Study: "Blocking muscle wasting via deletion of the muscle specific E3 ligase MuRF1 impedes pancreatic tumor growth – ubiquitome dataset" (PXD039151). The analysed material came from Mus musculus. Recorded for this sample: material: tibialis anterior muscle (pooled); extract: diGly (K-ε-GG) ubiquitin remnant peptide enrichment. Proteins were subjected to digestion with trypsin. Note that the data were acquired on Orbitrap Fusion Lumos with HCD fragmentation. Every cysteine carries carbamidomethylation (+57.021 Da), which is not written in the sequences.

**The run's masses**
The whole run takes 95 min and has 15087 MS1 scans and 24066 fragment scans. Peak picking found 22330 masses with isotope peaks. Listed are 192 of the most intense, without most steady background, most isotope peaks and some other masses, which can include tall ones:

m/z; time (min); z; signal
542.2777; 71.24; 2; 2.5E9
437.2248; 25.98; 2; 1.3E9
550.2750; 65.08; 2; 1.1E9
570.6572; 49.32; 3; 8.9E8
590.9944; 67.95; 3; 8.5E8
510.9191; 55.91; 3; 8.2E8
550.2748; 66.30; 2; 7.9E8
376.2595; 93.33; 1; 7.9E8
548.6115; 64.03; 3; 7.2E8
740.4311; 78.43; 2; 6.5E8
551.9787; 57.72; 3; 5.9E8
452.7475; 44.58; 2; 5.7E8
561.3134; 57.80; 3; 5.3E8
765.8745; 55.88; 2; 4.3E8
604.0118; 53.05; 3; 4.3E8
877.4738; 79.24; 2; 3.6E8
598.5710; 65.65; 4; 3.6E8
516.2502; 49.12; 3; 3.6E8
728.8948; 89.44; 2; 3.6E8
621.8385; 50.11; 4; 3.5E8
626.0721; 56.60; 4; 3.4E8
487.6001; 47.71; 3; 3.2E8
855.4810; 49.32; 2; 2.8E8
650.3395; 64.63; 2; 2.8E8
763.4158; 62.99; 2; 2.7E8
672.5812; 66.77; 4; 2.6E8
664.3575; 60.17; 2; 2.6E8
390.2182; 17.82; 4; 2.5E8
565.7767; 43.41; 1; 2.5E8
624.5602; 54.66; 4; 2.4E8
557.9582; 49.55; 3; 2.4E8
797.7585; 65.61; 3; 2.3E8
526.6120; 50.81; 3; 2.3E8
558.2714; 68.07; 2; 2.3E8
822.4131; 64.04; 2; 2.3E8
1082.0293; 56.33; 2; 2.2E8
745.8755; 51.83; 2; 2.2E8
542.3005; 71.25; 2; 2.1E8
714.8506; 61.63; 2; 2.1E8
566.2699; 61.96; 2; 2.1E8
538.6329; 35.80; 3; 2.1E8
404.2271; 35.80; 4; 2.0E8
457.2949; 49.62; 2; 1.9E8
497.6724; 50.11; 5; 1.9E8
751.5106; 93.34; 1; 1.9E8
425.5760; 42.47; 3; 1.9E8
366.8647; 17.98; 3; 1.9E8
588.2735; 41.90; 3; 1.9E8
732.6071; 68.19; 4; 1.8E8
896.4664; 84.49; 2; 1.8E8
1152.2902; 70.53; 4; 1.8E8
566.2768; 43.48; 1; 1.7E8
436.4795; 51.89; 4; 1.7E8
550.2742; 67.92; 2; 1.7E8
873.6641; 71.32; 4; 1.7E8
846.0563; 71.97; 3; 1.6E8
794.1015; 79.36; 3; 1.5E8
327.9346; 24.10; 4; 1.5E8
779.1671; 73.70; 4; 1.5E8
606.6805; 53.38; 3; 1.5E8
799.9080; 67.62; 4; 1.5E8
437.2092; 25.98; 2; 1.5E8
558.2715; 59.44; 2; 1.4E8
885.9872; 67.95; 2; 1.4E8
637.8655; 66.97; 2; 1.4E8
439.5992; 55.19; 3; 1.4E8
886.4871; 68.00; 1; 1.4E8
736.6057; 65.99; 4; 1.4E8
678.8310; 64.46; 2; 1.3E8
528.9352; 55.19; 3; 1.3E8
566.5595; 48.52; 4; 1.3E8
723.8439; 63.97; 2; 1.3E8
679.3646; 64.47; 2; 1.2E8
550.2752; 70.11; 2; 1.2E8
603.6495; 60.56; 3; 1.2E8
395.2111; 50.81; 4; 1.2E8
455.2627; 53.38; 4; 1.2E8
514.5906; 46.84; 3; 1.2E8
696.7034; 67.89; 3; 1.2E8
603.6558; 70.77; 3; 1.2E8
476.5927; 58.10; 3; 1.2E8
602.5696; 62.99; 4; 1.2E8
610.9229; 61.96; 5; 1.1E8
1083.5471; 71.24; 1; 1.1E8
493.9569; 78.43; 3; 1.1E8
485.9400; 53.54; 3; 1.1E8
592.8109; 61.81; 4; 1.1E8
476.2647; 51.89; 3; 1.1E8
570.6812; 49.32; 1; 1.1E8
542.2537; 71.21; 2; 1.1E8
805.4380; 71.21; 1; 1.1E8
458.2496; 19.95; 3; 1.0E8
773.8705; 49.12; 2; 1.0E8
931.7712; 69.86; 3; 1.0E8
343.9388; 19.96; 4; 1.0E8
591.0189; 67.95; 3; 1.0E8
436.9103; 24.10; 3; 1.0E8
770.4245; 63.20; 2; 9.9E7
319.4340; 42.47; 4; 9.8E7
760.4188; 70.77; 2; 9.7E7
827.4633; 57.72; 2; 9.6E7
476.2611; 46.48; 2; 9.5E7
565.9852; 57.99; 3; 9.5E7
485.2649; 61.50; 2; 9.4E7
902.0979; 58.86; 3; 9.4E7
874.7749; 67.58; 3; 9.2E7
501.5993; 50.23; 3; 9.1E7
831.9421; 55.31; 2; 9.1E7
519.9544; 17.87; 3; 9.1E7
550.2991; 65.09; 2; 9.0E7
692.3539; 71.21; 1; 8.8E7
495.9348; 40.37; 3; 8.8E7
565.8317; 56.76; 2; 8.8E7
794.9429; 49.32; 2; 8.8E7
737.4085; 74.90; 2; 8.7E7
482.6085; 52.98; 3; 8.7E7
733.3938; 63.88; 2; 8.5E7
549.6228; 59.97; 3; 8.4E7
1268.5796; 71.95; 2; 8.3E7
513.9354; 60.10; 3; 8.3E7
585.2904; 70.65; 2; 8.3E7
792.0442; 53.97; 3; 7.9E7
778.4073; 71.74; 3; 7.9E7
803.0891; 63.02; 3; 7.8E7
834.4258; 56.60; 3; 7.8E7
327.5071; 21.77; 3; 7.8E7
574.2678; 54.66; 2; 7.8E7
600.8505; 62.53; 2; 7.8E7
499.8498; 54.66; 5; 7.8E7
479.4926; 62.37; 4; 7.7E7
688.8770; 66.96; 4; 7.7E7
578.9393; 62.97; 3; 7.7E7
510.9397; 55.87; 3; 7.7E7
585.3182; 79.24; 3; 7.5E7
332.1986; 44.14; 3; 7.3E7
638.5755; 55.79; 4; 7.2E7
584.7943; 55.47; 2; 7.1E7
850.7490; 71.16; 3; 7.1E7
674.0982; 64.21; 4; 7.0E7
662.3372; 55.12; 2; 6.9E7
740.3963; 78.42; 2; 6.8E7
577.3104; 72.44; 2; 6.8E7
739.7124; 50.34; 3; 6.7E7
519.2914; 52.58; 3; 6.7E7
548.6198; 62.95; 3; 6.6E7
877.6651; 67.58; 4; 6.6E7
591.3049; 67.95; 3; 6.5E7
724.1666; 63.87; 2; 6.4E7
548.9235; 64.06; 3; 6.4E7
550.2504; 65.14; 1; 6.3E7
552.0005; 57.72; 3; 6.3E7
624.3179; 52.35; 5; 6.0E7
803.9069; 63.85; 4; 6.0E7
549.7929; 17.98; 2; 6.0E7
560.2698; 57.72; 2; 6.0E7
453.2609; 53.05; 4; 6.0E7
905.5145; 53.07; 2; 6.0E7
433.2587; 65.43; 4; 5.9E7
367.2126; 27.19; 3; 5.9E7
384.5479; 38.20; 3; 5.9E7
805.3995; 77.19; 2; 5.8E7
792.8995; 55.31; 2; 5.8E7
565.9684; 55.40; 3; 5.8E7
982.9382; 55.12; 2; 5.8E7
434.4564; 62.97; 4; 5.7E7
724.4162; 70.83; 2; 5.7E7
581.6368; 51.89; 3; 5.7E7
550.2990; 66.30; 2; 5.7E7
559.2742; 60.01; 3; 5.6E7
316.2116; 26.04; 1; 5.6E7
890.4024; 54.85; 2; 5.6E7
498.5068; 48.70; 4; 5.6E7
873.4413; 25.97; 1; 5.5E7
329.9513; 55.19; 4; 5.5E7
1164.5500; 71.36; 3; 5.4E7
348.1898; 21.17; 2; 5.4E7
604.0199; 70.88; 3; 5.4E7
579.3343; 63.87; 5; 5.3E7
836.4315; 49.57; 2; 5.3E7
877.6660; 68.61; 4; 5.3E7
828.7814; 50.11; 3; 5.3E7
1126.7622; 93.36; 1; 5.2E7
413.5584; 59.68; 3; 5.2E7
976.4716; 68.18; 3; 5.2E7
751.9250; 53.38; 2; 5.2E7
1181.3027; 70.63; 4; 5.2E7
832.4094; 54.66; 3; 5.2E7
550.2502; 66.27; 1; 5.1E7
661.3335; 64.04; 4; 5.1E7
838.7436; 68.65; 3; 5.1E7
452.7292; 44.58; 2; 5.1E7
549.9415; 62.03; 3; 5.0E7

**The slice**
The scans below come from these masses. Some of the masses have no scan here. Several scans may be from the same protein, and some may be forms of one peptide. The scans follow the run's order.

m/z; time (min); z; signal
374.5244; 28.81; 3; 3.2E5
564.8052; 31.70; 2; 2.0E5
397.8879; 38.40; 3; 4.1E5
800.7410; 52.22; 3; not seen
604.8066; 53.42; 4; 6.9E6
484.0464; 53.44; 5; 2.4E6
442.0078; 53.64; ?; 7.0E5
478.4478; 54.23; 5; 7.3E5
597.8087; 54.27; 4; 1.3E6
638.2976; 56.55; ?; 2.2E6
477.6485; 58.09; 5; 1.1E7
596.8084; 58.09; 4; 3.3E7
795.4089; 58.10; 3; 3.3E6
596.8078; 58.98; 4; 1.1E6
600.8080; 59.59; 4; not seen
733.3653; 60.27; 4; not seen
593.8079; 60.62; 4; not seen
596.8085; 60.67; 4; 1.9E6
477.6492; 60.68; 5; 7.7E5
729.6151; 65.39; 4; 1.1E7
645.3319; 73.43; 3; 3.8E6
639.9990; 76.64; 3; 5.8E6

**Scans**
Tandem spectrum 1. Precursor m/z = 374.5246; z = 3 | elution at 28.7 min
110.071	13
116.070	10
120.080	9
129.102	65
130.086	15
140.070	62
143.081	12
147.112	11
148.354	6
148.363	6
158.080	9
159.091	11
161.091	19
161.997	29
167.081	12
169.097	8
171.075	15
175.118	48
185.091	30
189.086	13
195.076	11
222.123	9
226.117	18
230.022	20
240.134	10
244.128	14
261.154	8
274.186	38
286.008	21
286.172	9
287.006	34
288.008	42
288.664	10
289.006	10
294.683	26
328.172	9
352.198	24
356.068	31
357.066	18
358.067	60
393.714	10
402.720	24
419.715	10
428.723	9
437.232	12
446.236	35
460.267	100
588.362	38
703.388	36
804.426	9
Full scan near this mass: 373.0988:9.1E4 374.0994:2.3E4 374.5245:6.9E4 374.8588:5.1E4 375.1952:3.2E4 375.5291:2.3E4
Top hit: ETSTDKWVR
How sure: 99%
Alternative assignments: none close
Source protein: Titin (Ttn, A2ASS6)
Fragment assignments:
175.118 → y1
274.186 → y2
460.267 → y3
588.362 → y4
294.683 → y4^2
703.388 → y5
352.198 → y5^2
804.426 → y6
402.720 → y6^2
446.236 → y7^2
222.123 → y3-NH3^2
286.172 → y4-NH3^2
393.714 → y6-H2O^2
437.232 → y7-H2O^2
159.091 → imm W

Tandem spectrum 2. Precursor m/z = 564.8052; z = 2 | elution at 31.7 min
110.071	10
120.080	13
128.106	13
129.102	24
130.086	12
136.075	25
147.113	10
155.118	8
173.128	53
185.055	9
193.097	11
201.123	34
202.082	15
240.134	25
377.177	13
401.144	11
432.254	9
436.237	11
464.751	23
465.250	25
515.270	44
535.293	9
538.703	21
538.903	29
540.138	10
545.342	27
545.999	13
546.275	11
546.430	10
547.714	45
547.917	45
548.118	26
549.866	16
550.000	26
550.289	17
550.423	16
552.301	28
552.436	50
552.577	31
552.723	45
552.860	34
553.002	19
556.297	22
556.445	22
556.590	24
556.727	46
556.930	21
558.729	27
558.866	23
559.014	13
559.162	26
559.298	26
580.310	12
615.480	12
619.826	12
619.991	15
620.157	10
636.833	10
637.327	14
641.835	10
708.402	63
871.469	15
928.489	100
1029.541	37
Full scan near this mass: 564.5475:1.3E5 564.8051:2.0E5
Top hit: VTGYYIERK
How sure: 99%
Alternative assignments: none close
Source protein: Titin (Ttn, A2ASS6)
Fragment assignments:
147.113 → y1
432.254 → y3
545.342 → y4
708.402 → y5
871.469 → y6
436.237 → y6^2
928.489 → y7
464.751 → y7^2
1029.541 → y8
515.270 → y8^2
201.123 → b2
129.102 → y1-H2O
130.086 → y1-NH3
240.134 → b3-H2O
173.128 → a2
556.297 → precursor-NH3^2
136.075 → imm Y
465.250 → y7^2 iso1

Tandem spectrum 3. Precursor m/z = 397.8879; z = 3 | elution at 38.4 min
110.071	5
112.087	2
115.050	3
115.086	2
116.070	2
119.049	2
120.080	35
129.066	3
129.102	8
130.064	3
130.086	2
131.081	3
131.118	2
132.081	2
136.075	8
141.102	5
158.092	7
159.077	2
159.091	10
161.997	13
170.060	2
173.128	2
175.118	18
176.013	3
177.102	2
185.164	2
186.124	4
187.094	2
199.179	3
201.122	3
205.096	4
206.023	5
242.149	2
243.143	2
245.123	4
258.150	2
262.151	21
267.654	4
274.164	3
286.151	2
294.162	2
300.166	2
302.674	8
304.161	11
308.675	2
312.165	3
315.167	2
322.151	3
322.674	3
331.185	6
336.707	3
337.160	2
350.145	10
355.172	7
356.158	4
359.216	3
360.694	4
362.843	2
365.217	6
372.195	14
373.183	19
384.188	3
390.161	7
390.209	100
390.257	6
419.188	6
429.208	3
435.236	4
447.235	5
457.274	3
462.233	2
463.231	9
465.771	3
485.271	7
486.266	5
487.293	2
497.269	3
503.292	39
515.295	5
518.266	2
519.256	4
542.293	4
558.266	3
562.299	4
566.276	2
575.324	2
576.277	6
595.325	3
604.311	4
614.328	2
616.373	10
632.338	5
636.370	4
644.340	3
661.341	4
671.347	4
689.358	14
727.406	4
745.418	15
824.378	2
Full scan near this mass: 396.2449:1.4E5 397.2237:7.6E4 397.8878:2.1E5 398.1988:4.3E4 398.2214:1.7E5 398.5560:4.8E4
Top hit: FGK[GG]ELIQSR
How sure: 99%
Alternative assignments: none close
Source protein: Titin (Ttn, A2ASS6)
Fragment assignments:
175.118 → y1
262.151 → y2
390.209 → y3
503.292 → y4
616.373 → y5
745.418 → y6
205.096 → b2
447.235 → b3
576.277 → b4
689.358 → b5
158.092 → y1-NH3
245.123 → y2-NH3
372.195 → y3-H2O
373.183 → y3-NH3
187.094 → y3-NH3^2
486.266 → y4-NH3
243.143 → y4-H2O^2
727.406 → y6-H2O
485.271 → y7-H2O^2
558.266 → b4-H2O
671.347 → b5-H2O
177.102 → a2
242.149 → IQ internal
300.166 → GK[GG] internal
429.208 → GK[GG]E internal
542.293 → GK[GG]EL internal
112.087 → imm R-NH3
120.080 → imm F

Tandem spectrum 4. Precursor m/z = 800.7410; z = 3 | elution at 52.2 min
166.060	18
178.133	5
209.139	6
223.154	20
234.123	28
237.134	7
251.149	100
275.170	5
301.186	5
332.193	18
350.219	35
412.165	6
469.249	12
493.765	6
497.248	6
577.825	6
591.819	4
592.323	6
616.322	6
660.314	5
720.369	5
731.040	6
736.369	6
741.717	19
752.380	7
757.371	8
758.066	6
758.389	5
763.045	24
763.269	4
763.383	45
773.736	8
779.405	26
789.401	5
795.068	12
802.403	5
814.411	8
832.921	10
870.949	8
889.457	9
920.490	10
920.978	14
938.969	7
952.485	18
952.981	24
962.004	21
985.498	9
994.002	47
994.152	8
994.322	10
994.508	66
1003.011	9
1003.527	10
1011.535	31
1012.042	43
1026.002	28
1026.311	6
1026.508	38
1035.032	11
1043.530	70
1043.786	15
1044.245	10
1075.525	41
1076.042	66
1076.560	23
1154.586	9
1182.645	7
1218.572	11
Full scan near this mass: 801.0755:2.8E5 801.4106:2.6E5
Top hit: LHVM[Oxidation]YIGRPVPAM[Oxidation]TWFHGQK
How sure: 99%
Alternative assignments: none close
Source protein: Titin (Ttn, A2ASS6)
Fragment assignments:
275.170 → y2
332.193 → y3
469.249 → y4
616.322 → y5
802.403 → y6
1218.572 → y10
814.411 → y14^2
870.949 → y15^2
952.485 → y16^2
1026.002 → y17^2
1075.525 → y18^2
763.045 → y19^3
251.149 → b2
350.219 → b3
497.248 → b4
660.314 → b5
493.765 → b8^2
1182.645 → b10
591.819 → b10^2
1035.032 → b17^2
920.490 → y16-CH4SO^2
994.002 → y17-CH4SO^2
1043.530 → y18-CH4SO^2
1026.508 → b17-NH3^2
223.154 → a2
779.405 → precursor-CH4SO^3
795.068 → precursor-NH3^3
592.323 → b10^2 iso1
763.383 → y19^3 iso1
952.981 → y16^2 iso1
994.508 → y17-CH4SO^2 iso1

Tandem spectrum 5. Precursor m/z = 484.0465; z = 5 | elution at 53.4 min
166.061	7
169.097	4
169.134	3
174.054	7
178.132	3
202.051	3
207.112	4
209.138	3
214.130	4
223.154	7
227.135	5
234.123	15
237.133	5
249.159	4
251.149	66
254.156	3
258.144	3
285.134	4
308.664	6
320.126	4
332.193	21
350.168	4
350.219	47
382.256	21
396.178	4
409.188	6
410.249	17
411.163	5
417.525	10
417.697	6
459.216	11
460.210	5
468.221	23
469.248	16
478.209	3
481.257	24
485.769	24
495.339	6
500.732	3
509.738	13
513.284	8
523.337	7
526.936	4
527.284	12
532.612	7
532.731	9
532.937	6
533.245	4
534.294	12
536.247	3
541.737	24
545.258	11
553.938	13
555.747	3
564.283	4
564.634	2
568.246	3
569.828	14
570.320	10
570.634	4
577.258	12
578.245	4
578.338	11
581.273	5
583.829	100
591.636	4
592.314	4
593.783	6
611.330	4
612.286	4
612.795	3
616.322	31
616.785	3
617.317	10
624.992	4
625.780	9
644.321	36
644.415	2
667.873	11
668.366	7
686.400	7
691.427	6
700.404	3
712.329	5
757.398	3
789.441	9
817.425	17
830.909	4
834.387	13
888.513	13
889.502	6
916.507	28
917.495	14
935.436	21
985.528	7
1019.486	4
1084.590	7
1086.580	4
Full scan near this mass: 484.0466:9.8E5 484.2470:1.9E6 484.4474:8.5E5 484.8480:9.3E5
Compared with scan 4, the neutral mass is about 15.99 Da heavier. The peaks in common include that scan's b2, b3, y3, y4 and y5.
Top hit: LHVMYIGRPVPAM[Oxidation]TW[Dioxidation]FHGQK
How sure: 90%
Alternative assignments: none close
Source protein: Titin (Ttn, A2ASS6)
Fragment assignments:
332.193 → y3
469.248 → y4
616.322 → y5
308.664 → y5^2
834.387 → y6
417.697 → y6^2
935.436 → y7
468.221 → y7^2
541.737 → y8^2
577.258 → y9^2
625.780 → y10^2
417.525 → y10^3
553.938 → y14^3
591.636 → y15^3
251.149 → b2
350.219 → b3
481.257 → b4
644.321 → b5
757.398 → b6
485.769 → b8^2
534.294 → b9^2
583.829 → b10^2
667.873 → b12^2
258.144 → y2-NH3
409.188 → y6-NH3^2
459.216 → y7-H2O^2
509.738 → y8-CH4SO^2
532.731 → y8-H2O^2
545.258 → y9-CH4SO^2
568.246 → y9-H2O^2
593.783 → y10-CH4SO^2
616.785 → y10-H2O^2
223.154 → a2
169.097 → PA internal
209.138 → HV-CO internal
214.130 → GR internal
237.133 → HV internal
285.134 → FH internal
320.126 → TW[Dioxidation] internal
410.249 → GRPV internal

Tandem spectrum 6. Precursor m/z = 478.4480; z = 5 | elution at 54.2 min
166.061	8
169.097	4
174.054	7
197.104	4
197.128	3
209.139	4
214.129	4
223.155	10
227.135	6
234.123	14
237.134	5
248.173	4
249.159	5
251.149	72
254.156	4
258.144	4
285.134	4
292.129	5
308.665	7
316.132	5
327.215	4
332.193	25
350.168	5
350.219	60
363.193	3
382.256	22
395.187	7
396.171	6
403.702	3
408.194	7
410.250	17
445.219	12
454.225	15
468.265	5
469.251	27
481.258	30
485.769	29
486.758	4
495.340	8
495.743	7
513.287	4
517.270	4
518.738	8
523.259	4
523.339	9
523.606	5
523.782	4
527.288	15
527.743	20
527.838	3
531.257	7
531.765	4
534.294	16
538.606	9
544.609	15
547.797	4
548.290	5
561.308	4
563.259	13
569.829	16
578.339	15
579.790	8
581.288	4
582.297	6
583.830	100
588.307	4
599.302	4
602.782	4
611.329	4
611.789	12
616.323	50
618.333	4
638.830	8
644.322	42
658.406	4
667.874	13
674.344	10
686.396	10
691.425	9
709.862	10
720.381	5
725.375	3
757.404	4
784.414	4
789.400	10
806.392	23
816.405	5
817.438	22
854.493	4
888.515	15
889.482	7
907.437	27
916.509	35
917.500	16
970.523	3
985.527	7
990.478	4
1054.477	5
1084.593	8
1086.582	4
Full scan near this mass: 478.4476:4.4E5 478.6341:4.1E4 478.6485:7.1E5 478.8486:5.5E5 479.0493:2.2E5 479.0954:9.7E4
Compared with scan 4, this peptide measures about 12.00 Da lighter. Shared peaks include that scan's b2, b3, y3, y4 and y5.
Top hit: LHVMYIGRPVPAM[Oxidation]TW[Trp->Kynurenin]FHGQK
How sure: 90%
Alternative assignments: none close
Source protein: Titin (Ttn, A2ASS6)
Fragment assignments:
332.193 → y3
469.251 → y4
616.323 → y5
308.665 → y5^2
806.392 → y6
403.702 → y6^2
907.437 → y7
454.225 → y7^2
1054.477 → y8
527.743 → y8^2
563.259 → y9^2
611.789 → y10^2
408.194 → y10^3
816.405 → y14^2
544.609 → y14^3
582.297 → y15^3
251.149 → b2
350.219 → b3
481.258 → b4
644.322 → b5
757.404 → b6
970.523 → b8
485.769 → b8^2
534.294 → b9^2
583.830 → b10^2
667.874 → b12^2
258.144 → y2-NH3
599.302 → y5-NH3
395.187 → y6-NH3^2
445.219 → y7-H2O^2
990.478 → y8-CH4SO
495.743 → y8-CH4SO^2
518.738 → y8-H2O^2
579.790 → y10-CH4SO^2
602.782 → y10-H2O^2
784.414 → y14-CH4SO^2
223.155 → a2
169.097 → PA internal
197.128 → PV internal
209.139 → HV-CO internal
214.129 → GR internal
237.134 → HV internal
285.134 → FH internal
292.129 → TW[Trp->Kynurenin] internal
316.132 → PAM[Oxidation] internal
327.215 → IGR internal
410.250 → GRPV internal

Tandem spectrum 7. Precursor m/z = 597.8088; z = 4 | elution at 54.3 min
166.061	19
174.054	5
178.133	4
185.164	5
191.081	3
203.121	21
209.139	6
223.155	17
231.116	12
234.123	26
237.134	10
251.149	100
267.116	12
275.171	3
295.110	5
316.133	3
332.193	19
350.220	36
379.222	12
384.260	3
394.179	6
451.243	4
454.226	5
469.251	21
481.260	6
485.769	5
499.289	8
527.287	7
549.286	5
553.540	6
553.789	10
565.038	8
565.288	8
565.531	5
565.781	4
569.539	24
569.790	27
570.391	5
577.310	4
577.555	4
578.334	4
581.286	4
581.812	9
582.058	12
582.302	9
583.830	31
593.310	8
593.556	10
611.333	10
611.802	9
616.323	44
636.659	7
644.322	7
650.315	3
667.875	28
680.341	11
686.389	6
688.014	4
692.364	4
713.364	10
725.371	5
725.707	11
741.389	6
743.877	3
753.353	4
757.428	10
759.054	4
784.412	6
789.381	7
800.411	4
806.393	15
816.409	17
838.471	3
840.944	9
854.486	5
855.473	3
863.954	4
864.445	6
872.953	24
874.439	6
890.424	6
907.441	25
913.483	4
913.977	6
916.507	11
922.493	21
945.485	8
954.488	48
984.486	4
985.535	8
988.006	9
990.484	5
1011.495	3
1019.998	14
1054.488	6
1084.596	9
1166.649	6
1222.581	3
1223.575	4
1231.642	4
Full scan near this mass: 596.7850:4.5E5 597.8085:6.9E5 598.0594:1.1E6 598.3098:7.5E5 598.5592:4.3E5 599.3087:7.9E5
The same neutral mass as scan 6, at another charge and at about the same time. Recurring here: that scan's y4, y5, y6, y7, y7^2, y8, y14^2 and y15^3.
Top hit: LHVMYIGRPVPAM[Oxidation]TW[Trp->Kynurenin]FHGQK
How sure: 90%
Alternative assignments: none close
Source protein: Titin (Ttn, A2ASS6)
Fragment assignments:
275.171 → y2
332.193 → y3
469.251 → y4
616.323 → y5
806.393 → y6
907.441 → y7
454.226 → y7^2
1054.488 → y8
1222.581 → y10
816.409 → y14^2
872.953 → y15^2
582.302 → y15^3
954.488 → y16^2
636.659 → y16^3
1019.998 → y17^2
680.341 → y17^3
713.364 → y18^3
759.054 → y19^3
569.539 → y19^4
251.149 → b2
350.220 → b3
481.260 → b4
644.322 → b5
485.769 → b8^2
1166.649 → b10
583.830 → b10^2
667.875 → b12^2
741.389 → b13^2
451.243 → y4-H2O
789.381 → y6-NH3
890.424 → y7-NH3
990.484 → y8-CH4SO
784.412 → y14-CH4SO^2
863.954 → y15-H2O^2
864.445 → y15-NH3^2
945.485 → y16-H2O^2
988.006 → y17-CH4SO^2
1011.495 → y17-NH3^2
223.155 → a2
581.812 → precursor-CH4SO^4
593.310 → precursor-H2O^4
593.556 → precursor-NH3^4
203.121 → VM-CO internal
209.139 → HV-CO internal
231.116 → VM internal
237.134 → HV internal
267.116 → MY-CO internal
295.110 → MY internal
316.133 → PAM[Oxidation] internal
394.179 → VMY internal
569.790 → y19^4 iso1
582.058 → precursor-CH4SO^4 iso1
1223.575 → y10 iso1

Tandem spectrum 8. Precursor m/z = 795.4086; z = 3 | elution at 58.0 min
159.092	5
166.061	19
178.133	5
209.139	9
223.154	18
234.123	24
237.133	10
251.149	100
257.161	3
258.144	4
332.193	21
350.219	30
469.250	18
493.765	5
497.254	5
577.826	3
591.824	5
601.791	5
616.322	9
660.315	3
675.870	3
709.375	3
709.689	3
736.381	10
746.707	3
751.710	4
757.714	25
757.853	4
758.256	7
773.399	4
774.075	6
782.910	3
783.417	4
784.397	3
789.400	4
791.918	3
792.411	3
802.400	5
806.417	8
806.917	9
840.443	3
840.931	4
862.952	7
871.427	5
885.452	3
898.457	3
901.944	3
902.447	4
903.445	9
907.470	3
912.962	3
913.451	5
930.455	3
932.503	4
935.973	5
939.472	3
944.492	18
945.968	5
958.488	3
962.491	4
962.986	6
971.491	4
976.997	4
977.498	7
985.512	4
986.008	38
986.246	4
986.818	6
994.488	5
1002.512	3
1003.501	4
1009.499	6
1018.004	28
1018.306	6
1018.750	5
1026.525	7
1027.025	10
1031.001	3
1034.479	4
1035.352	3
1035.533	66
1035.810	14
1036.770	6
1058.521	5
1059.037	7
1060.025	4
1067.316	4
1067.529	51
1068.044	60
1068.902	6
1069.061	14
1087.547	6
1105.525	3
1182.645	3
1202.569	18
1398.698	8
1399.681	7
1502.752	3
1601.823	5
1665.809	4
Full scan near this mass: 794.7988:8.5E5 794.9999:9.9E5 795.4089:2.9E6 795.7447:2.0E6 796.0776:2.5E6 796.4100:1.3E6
Relative to scan 4, the neutral mass is about 16.00 Da lighter. The peaks in common include that scan's b5, b8^2, b10, b10^2, y3, y4, y5 and y6. Shifted by that mass, divided by the ion's charge: that scan's b17^2 to 1027.025, y10 to 1202.569, y14^2 to 806.417, y15^2 to 862.952, y16^2 to 944.492.
Top hit: LHVM[Oxidation]YIGRPVPAMTWFHGQK
How sure: 99%
Alternative assignments: none close
Source protein: Titin (Ttn, A2ASS6)
Fragment assignments:
332.193 → y3
469.250 → y4
616.322 → y5
802.400 → y6
903.445 → y7
1034.479 → y8
1105.525 → y9
1202.569 → y10
601.791 → y10^2
1398.698 → y12
806.417 → y14^2
862.952 → y15^2
944.492 → y16^2
1018.004 → y17^2
1067.529 → y18^2
757.714 → y19^3
251.149 → b2
350.219 → b3
497.254 → b4
660.315 → b5
773.399 → b6
493.765 → b8^2
1182.645 → b10
591.824 → b10^2
675.870 → b12^2
791.918 → b14^2
958.488 → b16^2
1027.025 → b17^2
257.161 → y2-H2O
258.144 → y2-NH3
935.973 → y16-NH3^2
986.008 → y17-CH4SO^2
1009.499 → y17-NH3^2
1035.533 → y18-CH4SO^2
1058.521 → y18-H2O^2
1059.037 → y18-NH3^2
782.910 → b14-H2O^2
223.154 → a2
774.075 → precursor-CH4SO^3
789.400 → precursor-H2O^3
209.139 → HV-CO internal
237.133 → HV internal
159.092 → imm W
783.417 → b14-H2O^2 iso1
806.917 → y14^2 iso1

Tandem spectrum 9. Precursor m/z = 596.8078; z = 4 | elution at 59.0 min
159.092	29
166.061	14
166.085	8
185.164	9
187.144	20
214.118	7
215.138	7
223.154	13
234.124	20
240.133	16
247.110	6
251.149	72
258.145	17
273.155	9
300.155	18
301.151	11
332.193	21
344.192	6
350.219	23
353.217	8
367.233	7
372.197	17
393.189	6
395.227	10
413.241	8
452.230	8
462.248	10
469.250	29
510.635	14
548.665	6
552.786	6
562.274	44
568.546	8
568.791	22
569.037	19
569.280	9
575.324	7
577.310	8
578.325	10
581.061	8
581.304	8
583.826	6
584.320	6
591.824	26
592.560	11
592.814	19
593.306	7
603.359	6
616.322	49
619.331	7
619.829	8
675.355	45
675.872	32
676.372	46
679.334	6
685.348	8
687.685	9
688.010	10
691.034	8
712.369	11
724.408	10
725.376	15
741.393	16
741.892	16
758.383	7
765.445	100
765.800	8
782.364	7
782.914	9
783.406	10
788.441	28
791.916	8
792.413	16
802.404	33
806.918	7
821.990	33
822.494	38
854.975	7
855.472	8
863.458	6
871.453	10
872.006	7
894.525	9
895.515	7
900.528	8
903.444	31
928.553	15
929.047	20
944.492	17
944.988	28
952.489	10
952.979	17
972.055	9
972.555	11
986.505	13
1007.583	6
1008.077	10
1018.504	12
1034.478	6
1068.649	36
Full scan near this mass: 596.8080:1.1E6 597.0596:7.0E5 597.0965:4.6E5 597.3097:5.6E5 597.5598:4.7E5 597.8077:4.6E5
The same neutral mass as scan 8, at another charge. Recurring here: that scan's b14^2, y3, y4, y5, y6, y7, y8 and y16^2.
Top hit: LHVM[Oxidation]YIGRPVPAMTWFHGQK
How sure: 98%
Alternative assignments: none close
Source protein: Titin (Ttn, A2ASS6)
Fragment assignments:
332.193 → y3
469.250 → y4
616.322 → y5
802.404 → y6
903.444 → y7
452.230 → y7^2
1034.478 → y8
944.492 → y16^2
251.149 → b2
350.219 → b3
986.505 → b8
591.824 → b10^2
675.872 → b12^2
741.393 → b13^2
791.916 → b14^2
258.145 → y2-NH3
300.155 → y5-NH3^2
393.189 → y6-NH3^2
782.914 → b14-H2O^2
783.406 → b14-NH3^2
1018.504 → b17-NH3^2
223.154 → a2
592.560 → precursor-NH3^4
159.092 → imm W
592.814 → precursor-NH3^4 iso1
676.372 → b12^2 iso1
741.892 → b13^2 iso1
792.413 → b14^2 iso1
944.988 → y16^2 iso1

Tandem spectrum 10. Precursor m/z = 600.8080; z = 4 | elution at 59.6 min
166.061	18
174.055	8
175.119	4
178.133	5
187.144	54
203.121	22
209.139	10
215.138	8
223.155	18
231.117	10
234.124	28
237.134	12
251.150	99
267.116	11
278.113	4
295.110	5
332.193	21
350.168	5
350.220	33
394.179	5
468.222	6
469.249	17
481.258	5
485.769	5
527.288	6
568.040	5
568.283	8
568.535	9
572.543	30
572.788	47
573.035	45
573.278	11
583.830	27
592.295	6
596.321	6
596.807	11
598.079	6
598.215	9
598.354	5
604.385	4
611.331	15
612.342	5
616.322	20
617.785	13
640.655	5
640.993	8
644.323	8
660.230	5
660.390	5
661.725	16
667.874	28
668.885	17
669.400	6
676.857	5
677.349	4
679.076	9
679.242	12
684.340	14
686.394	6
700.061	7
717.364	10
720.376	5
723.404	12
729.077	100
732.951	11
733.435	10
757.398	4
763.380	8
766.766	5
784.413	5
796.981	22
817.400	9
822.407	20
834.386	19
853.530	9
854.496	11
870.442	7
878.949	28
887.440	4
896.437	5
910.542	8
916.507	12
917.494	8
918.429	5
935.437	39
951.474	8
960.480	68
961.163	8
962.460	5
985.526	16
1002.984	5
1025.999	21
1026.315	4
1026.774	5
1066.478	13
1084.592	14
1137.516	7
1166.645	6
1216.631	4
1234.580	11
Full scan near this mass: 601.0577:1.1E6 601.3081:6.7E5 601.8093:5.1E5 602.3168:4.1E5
Against scan 5, this peptide measures about 15.99 Da lighter. The peaks in common include scan 5's b10^2, b12^2, y3, y4, y5, y6, y7 and y7^2. Moved by the same mass, divided by the ion's charge: scan 5's y10^2 to 617.785.
Top hit: LHVMYIGRPVPAMTW[Dioxidation]FHGQK
How sure: 90%
Alternative assignments: none close
Source protein: Titin (Ttn, A2ASS6)
Fragment assignments:
332.193 → y3
469.249 → y4
616.322 → y5
834.386 → y6
935.437 → y7
468.222 → y7^2
1066.478 → y8
1137.516 → y9
1234.580 → y10
617.785 → y10^2
822.407 → y14^2
878.949 → y15^2
960.480 → y16^2
640.655 → y16^3
1025.999 → y17^2
684.340 → y17^3
717.364 → y18^3
251.150 → b2
350.220 → b3
481.258 → b4
644.323 → b5
757.398 → b6
485.769 → b8^2
1166.645 → b10
583.830 → b10^2
667.874 → b12^2
870.442 → y15-NH3^2
951.474 → y16-H2O^2
223.155 → a2
203.121 → VM-CO internal
209.139 → HV-CO internal
231.117 → VM internal
237.134 → HV internal
267.116 → MY-CO internal
295.110 → MY internal
394.179 → VMY internal
640.993 → y16^3 iso1

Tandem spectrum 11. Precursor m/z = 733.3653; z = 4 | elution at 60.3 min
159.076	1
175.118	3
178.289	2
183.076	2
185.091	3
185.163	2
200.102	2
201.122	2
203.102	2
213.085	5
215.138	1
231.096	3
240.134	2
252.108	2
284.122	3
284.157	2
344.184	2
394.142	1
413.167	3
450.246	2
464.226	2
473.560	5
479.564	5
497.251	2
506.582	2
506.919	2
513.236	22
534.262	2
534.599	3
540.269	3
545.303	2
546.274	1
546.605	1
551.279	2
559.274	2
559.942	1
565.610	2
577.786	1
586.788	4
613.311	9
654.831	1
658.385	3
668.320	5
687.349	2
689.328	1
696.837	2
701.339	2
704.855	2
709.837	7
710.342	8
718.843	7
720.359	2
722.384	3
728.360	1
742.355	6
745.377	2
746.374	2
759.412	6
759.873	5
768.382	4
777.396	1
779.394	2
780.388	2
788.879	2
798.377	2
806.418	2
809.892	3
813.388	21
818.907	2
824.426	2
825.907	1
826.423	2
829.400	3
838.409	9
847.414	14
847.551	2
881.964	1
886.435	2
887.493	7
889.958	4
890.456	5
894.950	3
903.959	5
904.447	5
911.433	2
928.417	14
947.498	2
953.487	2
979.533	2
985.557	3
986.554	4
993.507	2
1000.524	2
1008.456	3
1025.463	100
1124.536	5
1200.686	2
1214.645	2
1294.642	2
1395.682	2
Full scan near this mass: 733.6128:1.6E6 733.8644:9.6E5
Top hit: HNKTQITTTM[Oxidation]YTVTGLVPDAEYQFR
How sure: 99%
Alternative assignments: none close
Source protein: Titin (Ttn, A2ASS6)
Fragment assignments:
175.118 → y1
450.246 → y3
613.311 → y4
742.355 → y5
813.388 → y6
928.417 → y7
1025.463 → y8
513.236 → y8^2
1124.536 → y9
1294.642 → y11
1395.682 → y12
252.108 → b2
722.384 → b6
586.788 → b10^2
668.320 → b11^2
718.843 → b12^2
479.564 → b12^3
768.382 → b13^2
818.907 → b14^2
546.274 → b14^3
847.414 → b15^2
903.959 → b16^2
953.487 → b17^2
1008.456 → y8-NH3
464.226 → b4-NH3
806.418 → b7-NH3
577.786 → b10-H2O^2
709.837 → b12-H2O^2
710.342 → b12-NH3^2
759.873 → b13-NH3^2
809.892 → b14-H2O^2
838.409 → b15-H2O^2
894.950 → b16-H2O^2
993.507 → b18-NH3^2
159.076 → TG internal
185.091 → PD-CO internal
201.122 → TV internal
203.102 → TT internal
213.085 → PD internal
215.138 → IT internal
284.122 → PDA internal
413.167 → PDAE internal
546.605 → b14^3 iso1

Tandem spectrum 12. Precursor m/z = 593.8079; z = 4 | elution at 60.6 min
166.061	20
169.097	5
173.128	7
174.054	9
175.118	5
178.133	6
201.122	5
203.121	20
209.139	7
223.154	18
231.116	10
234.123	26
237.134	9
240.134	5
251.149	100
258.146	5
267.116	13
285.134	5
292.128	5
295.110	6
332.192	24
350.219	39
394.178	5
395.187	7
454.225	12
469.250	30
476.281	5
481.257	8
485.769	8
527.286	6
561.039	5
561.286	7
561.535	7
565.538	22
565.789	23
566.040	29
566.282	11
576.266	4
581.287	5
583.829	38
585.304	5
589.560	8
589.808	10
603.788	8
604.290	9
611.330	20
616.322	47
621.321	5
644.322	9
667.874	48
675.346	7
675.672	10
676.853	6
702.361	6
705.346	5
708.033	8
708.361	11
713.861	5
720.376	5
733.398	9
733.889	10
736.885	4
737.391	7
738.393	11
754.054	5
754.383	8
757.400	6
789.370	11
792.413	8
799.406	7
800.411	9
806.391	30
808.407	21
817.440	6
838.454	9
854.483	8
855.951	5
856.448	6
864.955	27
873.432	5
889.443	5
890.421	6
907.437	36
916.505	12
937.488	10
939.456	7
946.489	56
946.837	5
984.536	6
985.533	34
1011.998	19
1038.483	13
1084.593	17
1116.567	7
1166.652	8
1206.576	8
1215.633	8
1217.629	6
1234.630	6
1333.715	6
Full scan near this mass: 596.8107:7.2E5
Relative to scan 6, the neutral mass is about 16.00 Da lighter. Recurring here: that scan's b10^2, b12^2, y3, y4, y5, y6, y7 and y7^2. Shifted by that mass, divided by the ion's charge: that scan's y8 to 1038.483, y10^2 to 603.788, y14^2 to 808.407.
Top hit: LHVMYIGRPVPAMTW[Trp->Kynurenin]FHGQK
How sure: 90%
Alternative assignments: none close
Source protein: Titin (Ttn, A2ASS6)
Fragment assignments:
332.192 → y3
469.250 → y4
616.322 → y5
806.391 → y6
907.437 → y7
454.225 → y7^2
1038.483 → y8
1206.576 → y10
603.788 → y10^2
808.407 → y14^2
864.955 → y15^2
946.489 → y16^2
1011.998 → y17^2
708.033 → y18^3
565.538 → y19^4
251.149 → b2
350.219 → b3
481.257 → b4
644.322 → b5
757.400 → b6
485.769 → b8^2
1166.652 → b10
583.829 → b10^2
667.874 → b12^2
733.398 → b13^2
258.146 → y2-NH3
789.370 → y6-NH3
395.187 → y6-NH3^2
889.443 → y7-H2O
890.421 → y7-NH3
799.406 → y14-H2O^2
855.951 → y15-H2O^2
856.448 → y15-NH3^2
937.488 → y16-H2O^2
223.154 → a2
589.560 → precursor-NH3^4
169.097 → PA internal
203.121 → VM-CO internal
209.139 → HV-CO internal
231.116 → VM internal
237.134 → HV internal
267.116 → MY-CO internal
285.134 → FH internal
292.128 → TW[Trp->Kynurenin] internal
295.110 → MY internal
394.178 → VMY internal
565.789 → y19^4 iso1
566.040 → y19^4 iso2
589.808 → precursor-NH3^4 iso1
604.290 → y10^2 iso1
708.361 → y18^3 iso1

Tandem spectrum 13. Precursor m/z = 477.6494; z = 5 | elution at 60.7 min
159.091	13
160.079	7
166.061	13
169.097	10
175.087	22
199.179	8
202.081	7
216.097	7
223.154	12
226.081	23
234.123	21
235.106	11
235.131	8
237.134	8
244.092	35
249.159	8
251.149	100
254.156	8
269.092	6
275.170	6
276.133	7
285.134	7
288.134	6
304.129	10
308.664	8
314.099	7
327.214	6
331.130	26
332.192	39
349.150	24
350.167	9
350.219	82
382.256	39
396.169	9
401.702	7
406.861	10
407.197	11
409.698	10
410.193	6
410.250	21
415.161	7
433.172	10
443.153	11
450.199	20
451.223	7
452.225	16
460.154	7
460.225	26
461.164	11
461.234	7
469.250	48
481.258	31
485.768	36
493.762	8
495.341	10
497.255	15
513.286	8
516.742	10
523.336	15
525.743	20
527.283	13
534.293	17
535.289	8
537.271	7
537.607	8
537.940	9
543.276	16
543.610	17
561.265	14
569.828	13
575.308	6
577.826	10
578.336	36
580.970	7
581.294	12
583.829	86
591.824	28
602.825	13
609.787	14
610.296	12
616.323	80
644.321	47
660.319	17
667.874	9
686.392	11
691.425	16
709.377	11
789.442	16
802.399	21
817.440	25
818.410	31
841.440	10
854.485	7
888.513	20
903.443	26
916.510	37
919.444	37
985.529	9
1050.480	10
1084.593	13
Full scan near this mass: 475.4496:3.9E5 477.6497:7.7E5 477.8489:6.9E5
The same neutral mass as scan 8, at another charge, but 3 min later. A modification may sit on another residue here, which would move the fragments between the two sites. Shared peaks include that scan's b2, b3, y3, y4, y5, y6 and y7.
Top hit: LHVMYIGRPVPAM[Oxidation]TWFHGQK
How sure: 99%
Alternative assignments: none close
Source protein: Titin (Ttn, A2ASS6)
Fragment assignments:
275.170 → y2
332.192 → y3
469.250 → y4
235.131 → y4^2
616.323 → y5
308.664 → y5^2
802.399 → y6
401.702 → y6^2
903.443 → y7
452.225 → y7^2
1050.480 → y8
525.743 → y8^2
561.265 → y9^2
609.787 → y10^2
406.861 → y10^3
543.276 → y14^3
580.970 → y15^3
251.149 → b2
350.219 → b3
481.258 → b4
644.321 → b5
485.768 → b8^2
534.293 → b9^2
583.829 → b10^2
667.874 → b12^2
516.742 → y8-H2O^2
575.308 → b10-NH3^2
223.154 → a2
169.097 → PA internal
237.134 → HV internal
285.134 → FH internal
288.134 → TW internal
327.214 → IGR internal
410.250 → GRPV internal
159.091 → imm W
407.197 → y10^3 iso1
543.610 → y14^3 iso1

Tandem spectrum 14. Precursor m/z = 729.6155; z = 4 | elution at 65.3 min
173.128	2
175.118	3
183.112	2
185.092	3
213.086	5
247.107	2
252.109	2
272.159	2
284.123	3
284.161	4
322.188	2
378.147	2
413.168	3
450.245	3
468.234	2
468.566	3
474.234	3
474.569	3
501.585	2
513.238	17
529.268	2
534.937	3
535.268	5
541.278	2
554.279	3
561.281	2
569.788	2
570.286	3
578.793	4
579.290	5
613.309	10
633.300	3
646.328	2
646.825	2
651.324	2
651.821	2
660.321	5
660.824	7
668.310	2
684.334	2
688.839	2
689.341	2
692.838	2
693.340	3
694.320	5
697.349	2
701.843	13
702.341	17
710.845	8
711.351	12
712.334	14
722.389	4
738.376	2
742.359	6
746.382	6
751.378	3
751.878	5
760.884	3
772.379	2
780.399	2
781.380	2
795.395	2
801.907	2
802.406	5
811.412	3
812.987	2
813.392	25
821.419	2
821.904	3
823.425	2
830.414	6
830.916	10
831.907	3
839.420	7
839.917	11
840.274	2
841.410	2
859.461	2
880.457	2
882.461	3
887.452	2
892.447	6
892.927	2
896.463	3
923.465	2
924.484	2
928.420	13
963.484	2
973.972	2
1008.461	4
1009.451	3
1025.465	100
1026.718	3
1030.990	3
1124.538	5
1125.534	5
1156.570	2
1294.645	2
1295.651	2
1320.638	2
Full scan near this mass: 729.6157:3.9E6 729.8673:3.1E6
Top hit: HNKTQITTTMYTVTGLVPDAEYQFR picked at isotope +1
How sure: 99%
Alternative assignments: none close
Source protein: Titin (Ttn, A2ASS6)
Fragment assignments:
175.118 → y1
322.188 → y2
450.245 → y3
613.309 → y4
742.359 → y5
813.392 → y6
928.420 → y7
1025.465 → y8
513.238 → y8^2
1124.538 → y9
1294.645 → y11
252.109 → b2
722.389 → b6
924.484 → b8
1156.570 → b10
578.793 → b10^2
660.321 → b11^2
710.845 → b12^2
474.234 → b12^3
839.420 → b15^2
1008.461 → y8-NH3
689.341 → y12-H2O^2
569.788 → b10-H2O^2
570.286 → b10-NH3^2
651.324 → b11-H2O^2
651.821 → b11-NH3^2
701.843 → b12-H2O^2
702.341 → b12-NH3^2
751.378 → b13-H2O^2
751.878 → b13-NH3^2
801.907 → b14-H2O^2
802.406 → b14-NH3^2
830.414 → b15-H2O^2
830.916 → b15-NH3^2
887.452 → b16-NH3^2
185.092 → PD-CO internal
213.086 → PD internal
272.159 → TGL internal
284.123 → PDA internal
413.168 → PDAE internal
474.569 → b12^3 iso1
579.290 → b10^2 iso1
660.824 → b11^2 iso1
711.351 → b12^2 iso1
839.917 → b15^2 iso1
1125.534 → y9 iso1
1295.651 → y11 iso1

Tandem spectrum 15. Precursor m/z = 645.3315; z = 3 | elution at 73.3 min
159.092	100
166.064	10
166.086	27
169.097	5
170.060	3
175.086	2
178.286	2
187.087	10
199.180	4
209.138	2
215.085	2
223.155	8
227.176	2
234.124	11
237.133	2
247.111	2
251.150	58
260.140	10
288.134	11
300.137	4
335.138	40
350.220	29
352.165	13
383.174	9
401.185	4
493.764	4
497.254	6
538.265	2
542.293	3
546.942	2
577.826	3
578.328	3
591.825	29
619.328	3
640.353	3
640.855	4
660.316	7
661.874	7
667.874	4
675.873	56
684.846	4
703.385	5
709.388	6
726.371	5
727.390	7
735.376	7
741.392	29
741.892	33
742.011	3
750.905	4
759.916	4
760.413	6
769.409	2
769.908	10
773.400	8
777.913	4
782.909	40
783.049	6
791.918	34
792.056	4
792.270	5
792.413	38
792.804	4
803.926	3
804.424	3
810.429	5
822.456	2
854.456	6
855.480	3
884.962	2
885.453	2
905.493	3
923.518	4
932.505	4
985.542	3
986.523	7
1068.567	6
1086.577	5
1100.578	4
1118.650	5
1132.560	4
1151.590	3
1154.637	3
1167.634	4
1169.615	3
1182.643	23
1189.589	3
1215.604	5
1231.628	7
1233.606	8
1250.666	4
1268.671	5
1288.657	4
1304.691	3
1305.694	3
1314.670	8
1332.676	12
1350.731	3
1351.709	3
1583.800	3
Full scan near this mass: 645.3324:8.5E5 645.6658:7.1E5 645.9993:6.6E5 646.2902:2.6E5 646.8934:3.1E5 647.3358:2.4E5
Against scan 9, this peptide measures about 450.23 Da lighter. Shared peaks include scan 9's b2, b3, b8, b10^2, b12^2, b13^2 and b14^2. Shifted by that mass: that scan's y6 to 352.165 (y2 here).
Top hit: LHVM[Oxidation]YIGRPVPAMTWF
How sure: 99%
Alternative assignments: none close
Source protein: Titin (Ttn, A2ASS6)
Fragment assignments:
166.086 → y1
352.165 → y2
251.150 → b2
350.220 → b3
497.254 → b4
660.316 → b5
773.400 → b6
986.523 → b8
493.764 → b8^2
542.293 → b9^2
1182.643 → b10
591.825 → b10^2
640.353 → b11^2
1350.731 → b12
675.873 → b12^2
741.392 → b13^2
791.918 → b14^2
884.962 → b15^2
1118.650 → b10-CH4SO
782.909 → b14-H2O^2
223.155 → a2
169.097 → PA internal
209.138 → HV-CO internal
237.133 → HV internal
247.111 → VM[Oxidation] internal
260.140 → TW-CO internal
288.134 → TW internal
300.137 → PAM internal
401.185 → PAMT internal
159.092 → imm W
640.855 → b11^2 iso1
741.892 → b13^2 iso1
792.413 → b14^2 iso1

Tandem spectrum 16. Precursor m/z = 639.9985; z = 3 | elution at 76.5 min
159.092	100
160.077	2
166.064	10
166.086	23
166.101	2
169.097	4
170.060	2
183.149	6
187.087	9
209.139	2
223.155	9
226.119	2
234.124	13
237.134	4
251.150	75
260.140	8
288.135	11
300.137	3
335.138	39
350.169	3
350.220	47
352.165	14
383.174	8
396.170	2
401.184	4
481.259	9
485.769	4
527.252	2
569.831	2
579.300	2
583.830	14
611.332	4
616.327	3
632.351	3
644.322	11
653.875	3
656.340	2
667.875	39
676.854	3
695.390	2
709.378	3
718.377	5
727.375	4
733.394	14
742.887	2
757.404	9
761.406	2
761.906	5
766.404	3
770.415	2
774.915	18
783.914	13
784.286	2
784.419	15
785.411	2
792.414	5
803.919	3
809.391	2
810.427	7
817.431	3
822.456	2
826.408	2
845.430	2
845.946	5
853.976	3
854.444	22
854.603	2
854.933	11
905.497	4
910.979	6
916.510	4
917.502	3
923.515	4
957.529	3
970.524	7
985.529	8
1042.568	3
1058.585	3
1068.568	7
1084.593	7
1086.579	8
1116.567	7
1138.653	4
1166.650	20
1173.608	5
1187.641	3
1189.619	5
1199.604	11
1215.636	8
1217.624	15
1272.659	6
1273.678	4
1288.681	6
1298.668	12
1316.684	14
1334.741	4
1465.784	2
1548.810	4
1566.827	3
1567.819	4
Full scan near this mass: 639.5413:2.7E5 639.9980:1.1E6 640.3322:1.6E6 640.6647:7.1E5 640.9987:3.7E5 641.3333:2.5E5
Relative to scan 15, the neutral mass is about 16.00 Da lighter. Recurring here: that scan's b2, b3, y1 and y2. Shifted by that mass, divided by the ion's charge: scan 15's b4 to 481.259, b5 to 644.322, b6 to 757.404, b8 to 970.524, b8^2 to 485.769.
Top hit: LHVMYIGRPVPAMTWF
How sure: 99%
Alternative assignments: none close
Source protein: Titin (Ttn, A2ASS6)
Fragment assignments:
166.086 → y1
352.165 → y2
251.150 → b2
350.220 → b3
481.259 → b4
644.322 → b5
757.404 → b6
970.524 → b8
485.769 → b8^2
1166.650 → b10
583.830 → b10^2
632.351 → b11^2
1334.741 → b12
667.875 → b12^2
1465.784 → b13
733.394 → b13^2
1566.827 → b14
783.914 → b14^2
1548.810 → b14-H2O
774.915 → b14-H2O^2
223.155 → a2
616.327 → a5
1138.653 → a10
169.097 → PA internal
209.139 → HV-CO internal
237.134 → HV internal
260.140 → TW-CO internal
288.135 → TW internal
300.137 → PAM internal
401.184 → PAMT internal
159.092 → imm W
784.419 → b14^2 iso1
1567.819 → b14 iso1

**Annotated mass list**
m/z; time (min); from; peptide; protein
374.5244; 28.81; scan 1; ETSTDKWVR; Ttn
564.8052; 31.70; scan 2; VTGYYIERK; Ttn
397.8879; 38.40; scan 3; FGK[GG]ELIQSR; Ttn
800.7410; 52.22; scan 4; LHVM[Oxidation]YIGRPVPAM[Oxidation]TWFHGQK; Ttn
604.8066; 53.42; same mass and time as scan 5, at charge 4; LHVMYIGRPVPAM[Oxidation]TW[Dioxidation]FHGQK; Ttn
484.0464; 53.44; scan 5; LHVMYIGRPVPAM[Oxidation]TW[Dioxidation]FHGQK; Ttn
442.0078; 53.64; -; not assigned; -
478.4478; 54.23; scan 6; LHVMYIGRPVPAM[Oxidation]TW[Trp->Kynurenin]FHGQK; Ttn
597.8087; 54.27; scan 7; LHVMYIGRPVPAM[Oxidation]TW[Trp->Kynurenin]FHGQK; Ttn
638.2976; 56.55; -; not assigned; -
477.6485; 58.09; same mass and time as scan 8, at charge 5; LHVM[Oxidation]YIGRPVPAMTWFHGQK; Ttn
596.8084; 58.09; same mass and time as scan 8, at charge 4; LHVM[Oxidation]YIGRPVPAMTWFHGQK; Ttn
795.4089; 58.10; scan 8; LHVM[Oxidation]YIGRPVPAMTWFHGQK; Ttn
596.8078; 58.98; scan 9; LHVM[Oxidation]YIGRPVPAMTWFHGQK; Ttn
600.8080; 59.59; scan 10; LHVMYIGRPVPAMTW[Dioxidation]FHGQK; Ttn
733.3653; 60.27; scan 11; HNKTQITTTM[Oxidation]YTVTGLVPDAEYQFR; Ttn
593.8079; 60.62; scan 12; LHVMYIGRPVPAMTW[Trp->Kynurenin]FHGQK; Ttn
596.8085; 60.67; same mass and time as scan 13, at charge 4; LHVMYIGRPVPAM[Oxidation]TWFHGQK; Ttn
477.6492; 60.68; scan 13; LHVMYIGRPVPAM[Oxidation]TWFHGQK; Ttn
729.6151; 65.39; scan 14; HNKTQITTTMYTVTGLVPDAEYQFR picked at isotope +1; Ttn
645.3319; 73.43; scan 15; LHVM[Oxidation]YIGRPVPAMTWF; Ttn
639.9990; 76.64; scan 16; LHVMYIGRPVPAMTWF; Ttn

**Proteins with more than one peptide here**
- Scans 1, 2, 3, 4, 5, 6, 7, 8, 9, 10, 11, 12, 13, 14, 15 and 16: 6 peptides of Titin (Ttn, A2ASS6). These scans cover residues 32150-32192, 32358-32366 and 32437-32456 of its 35213 residues.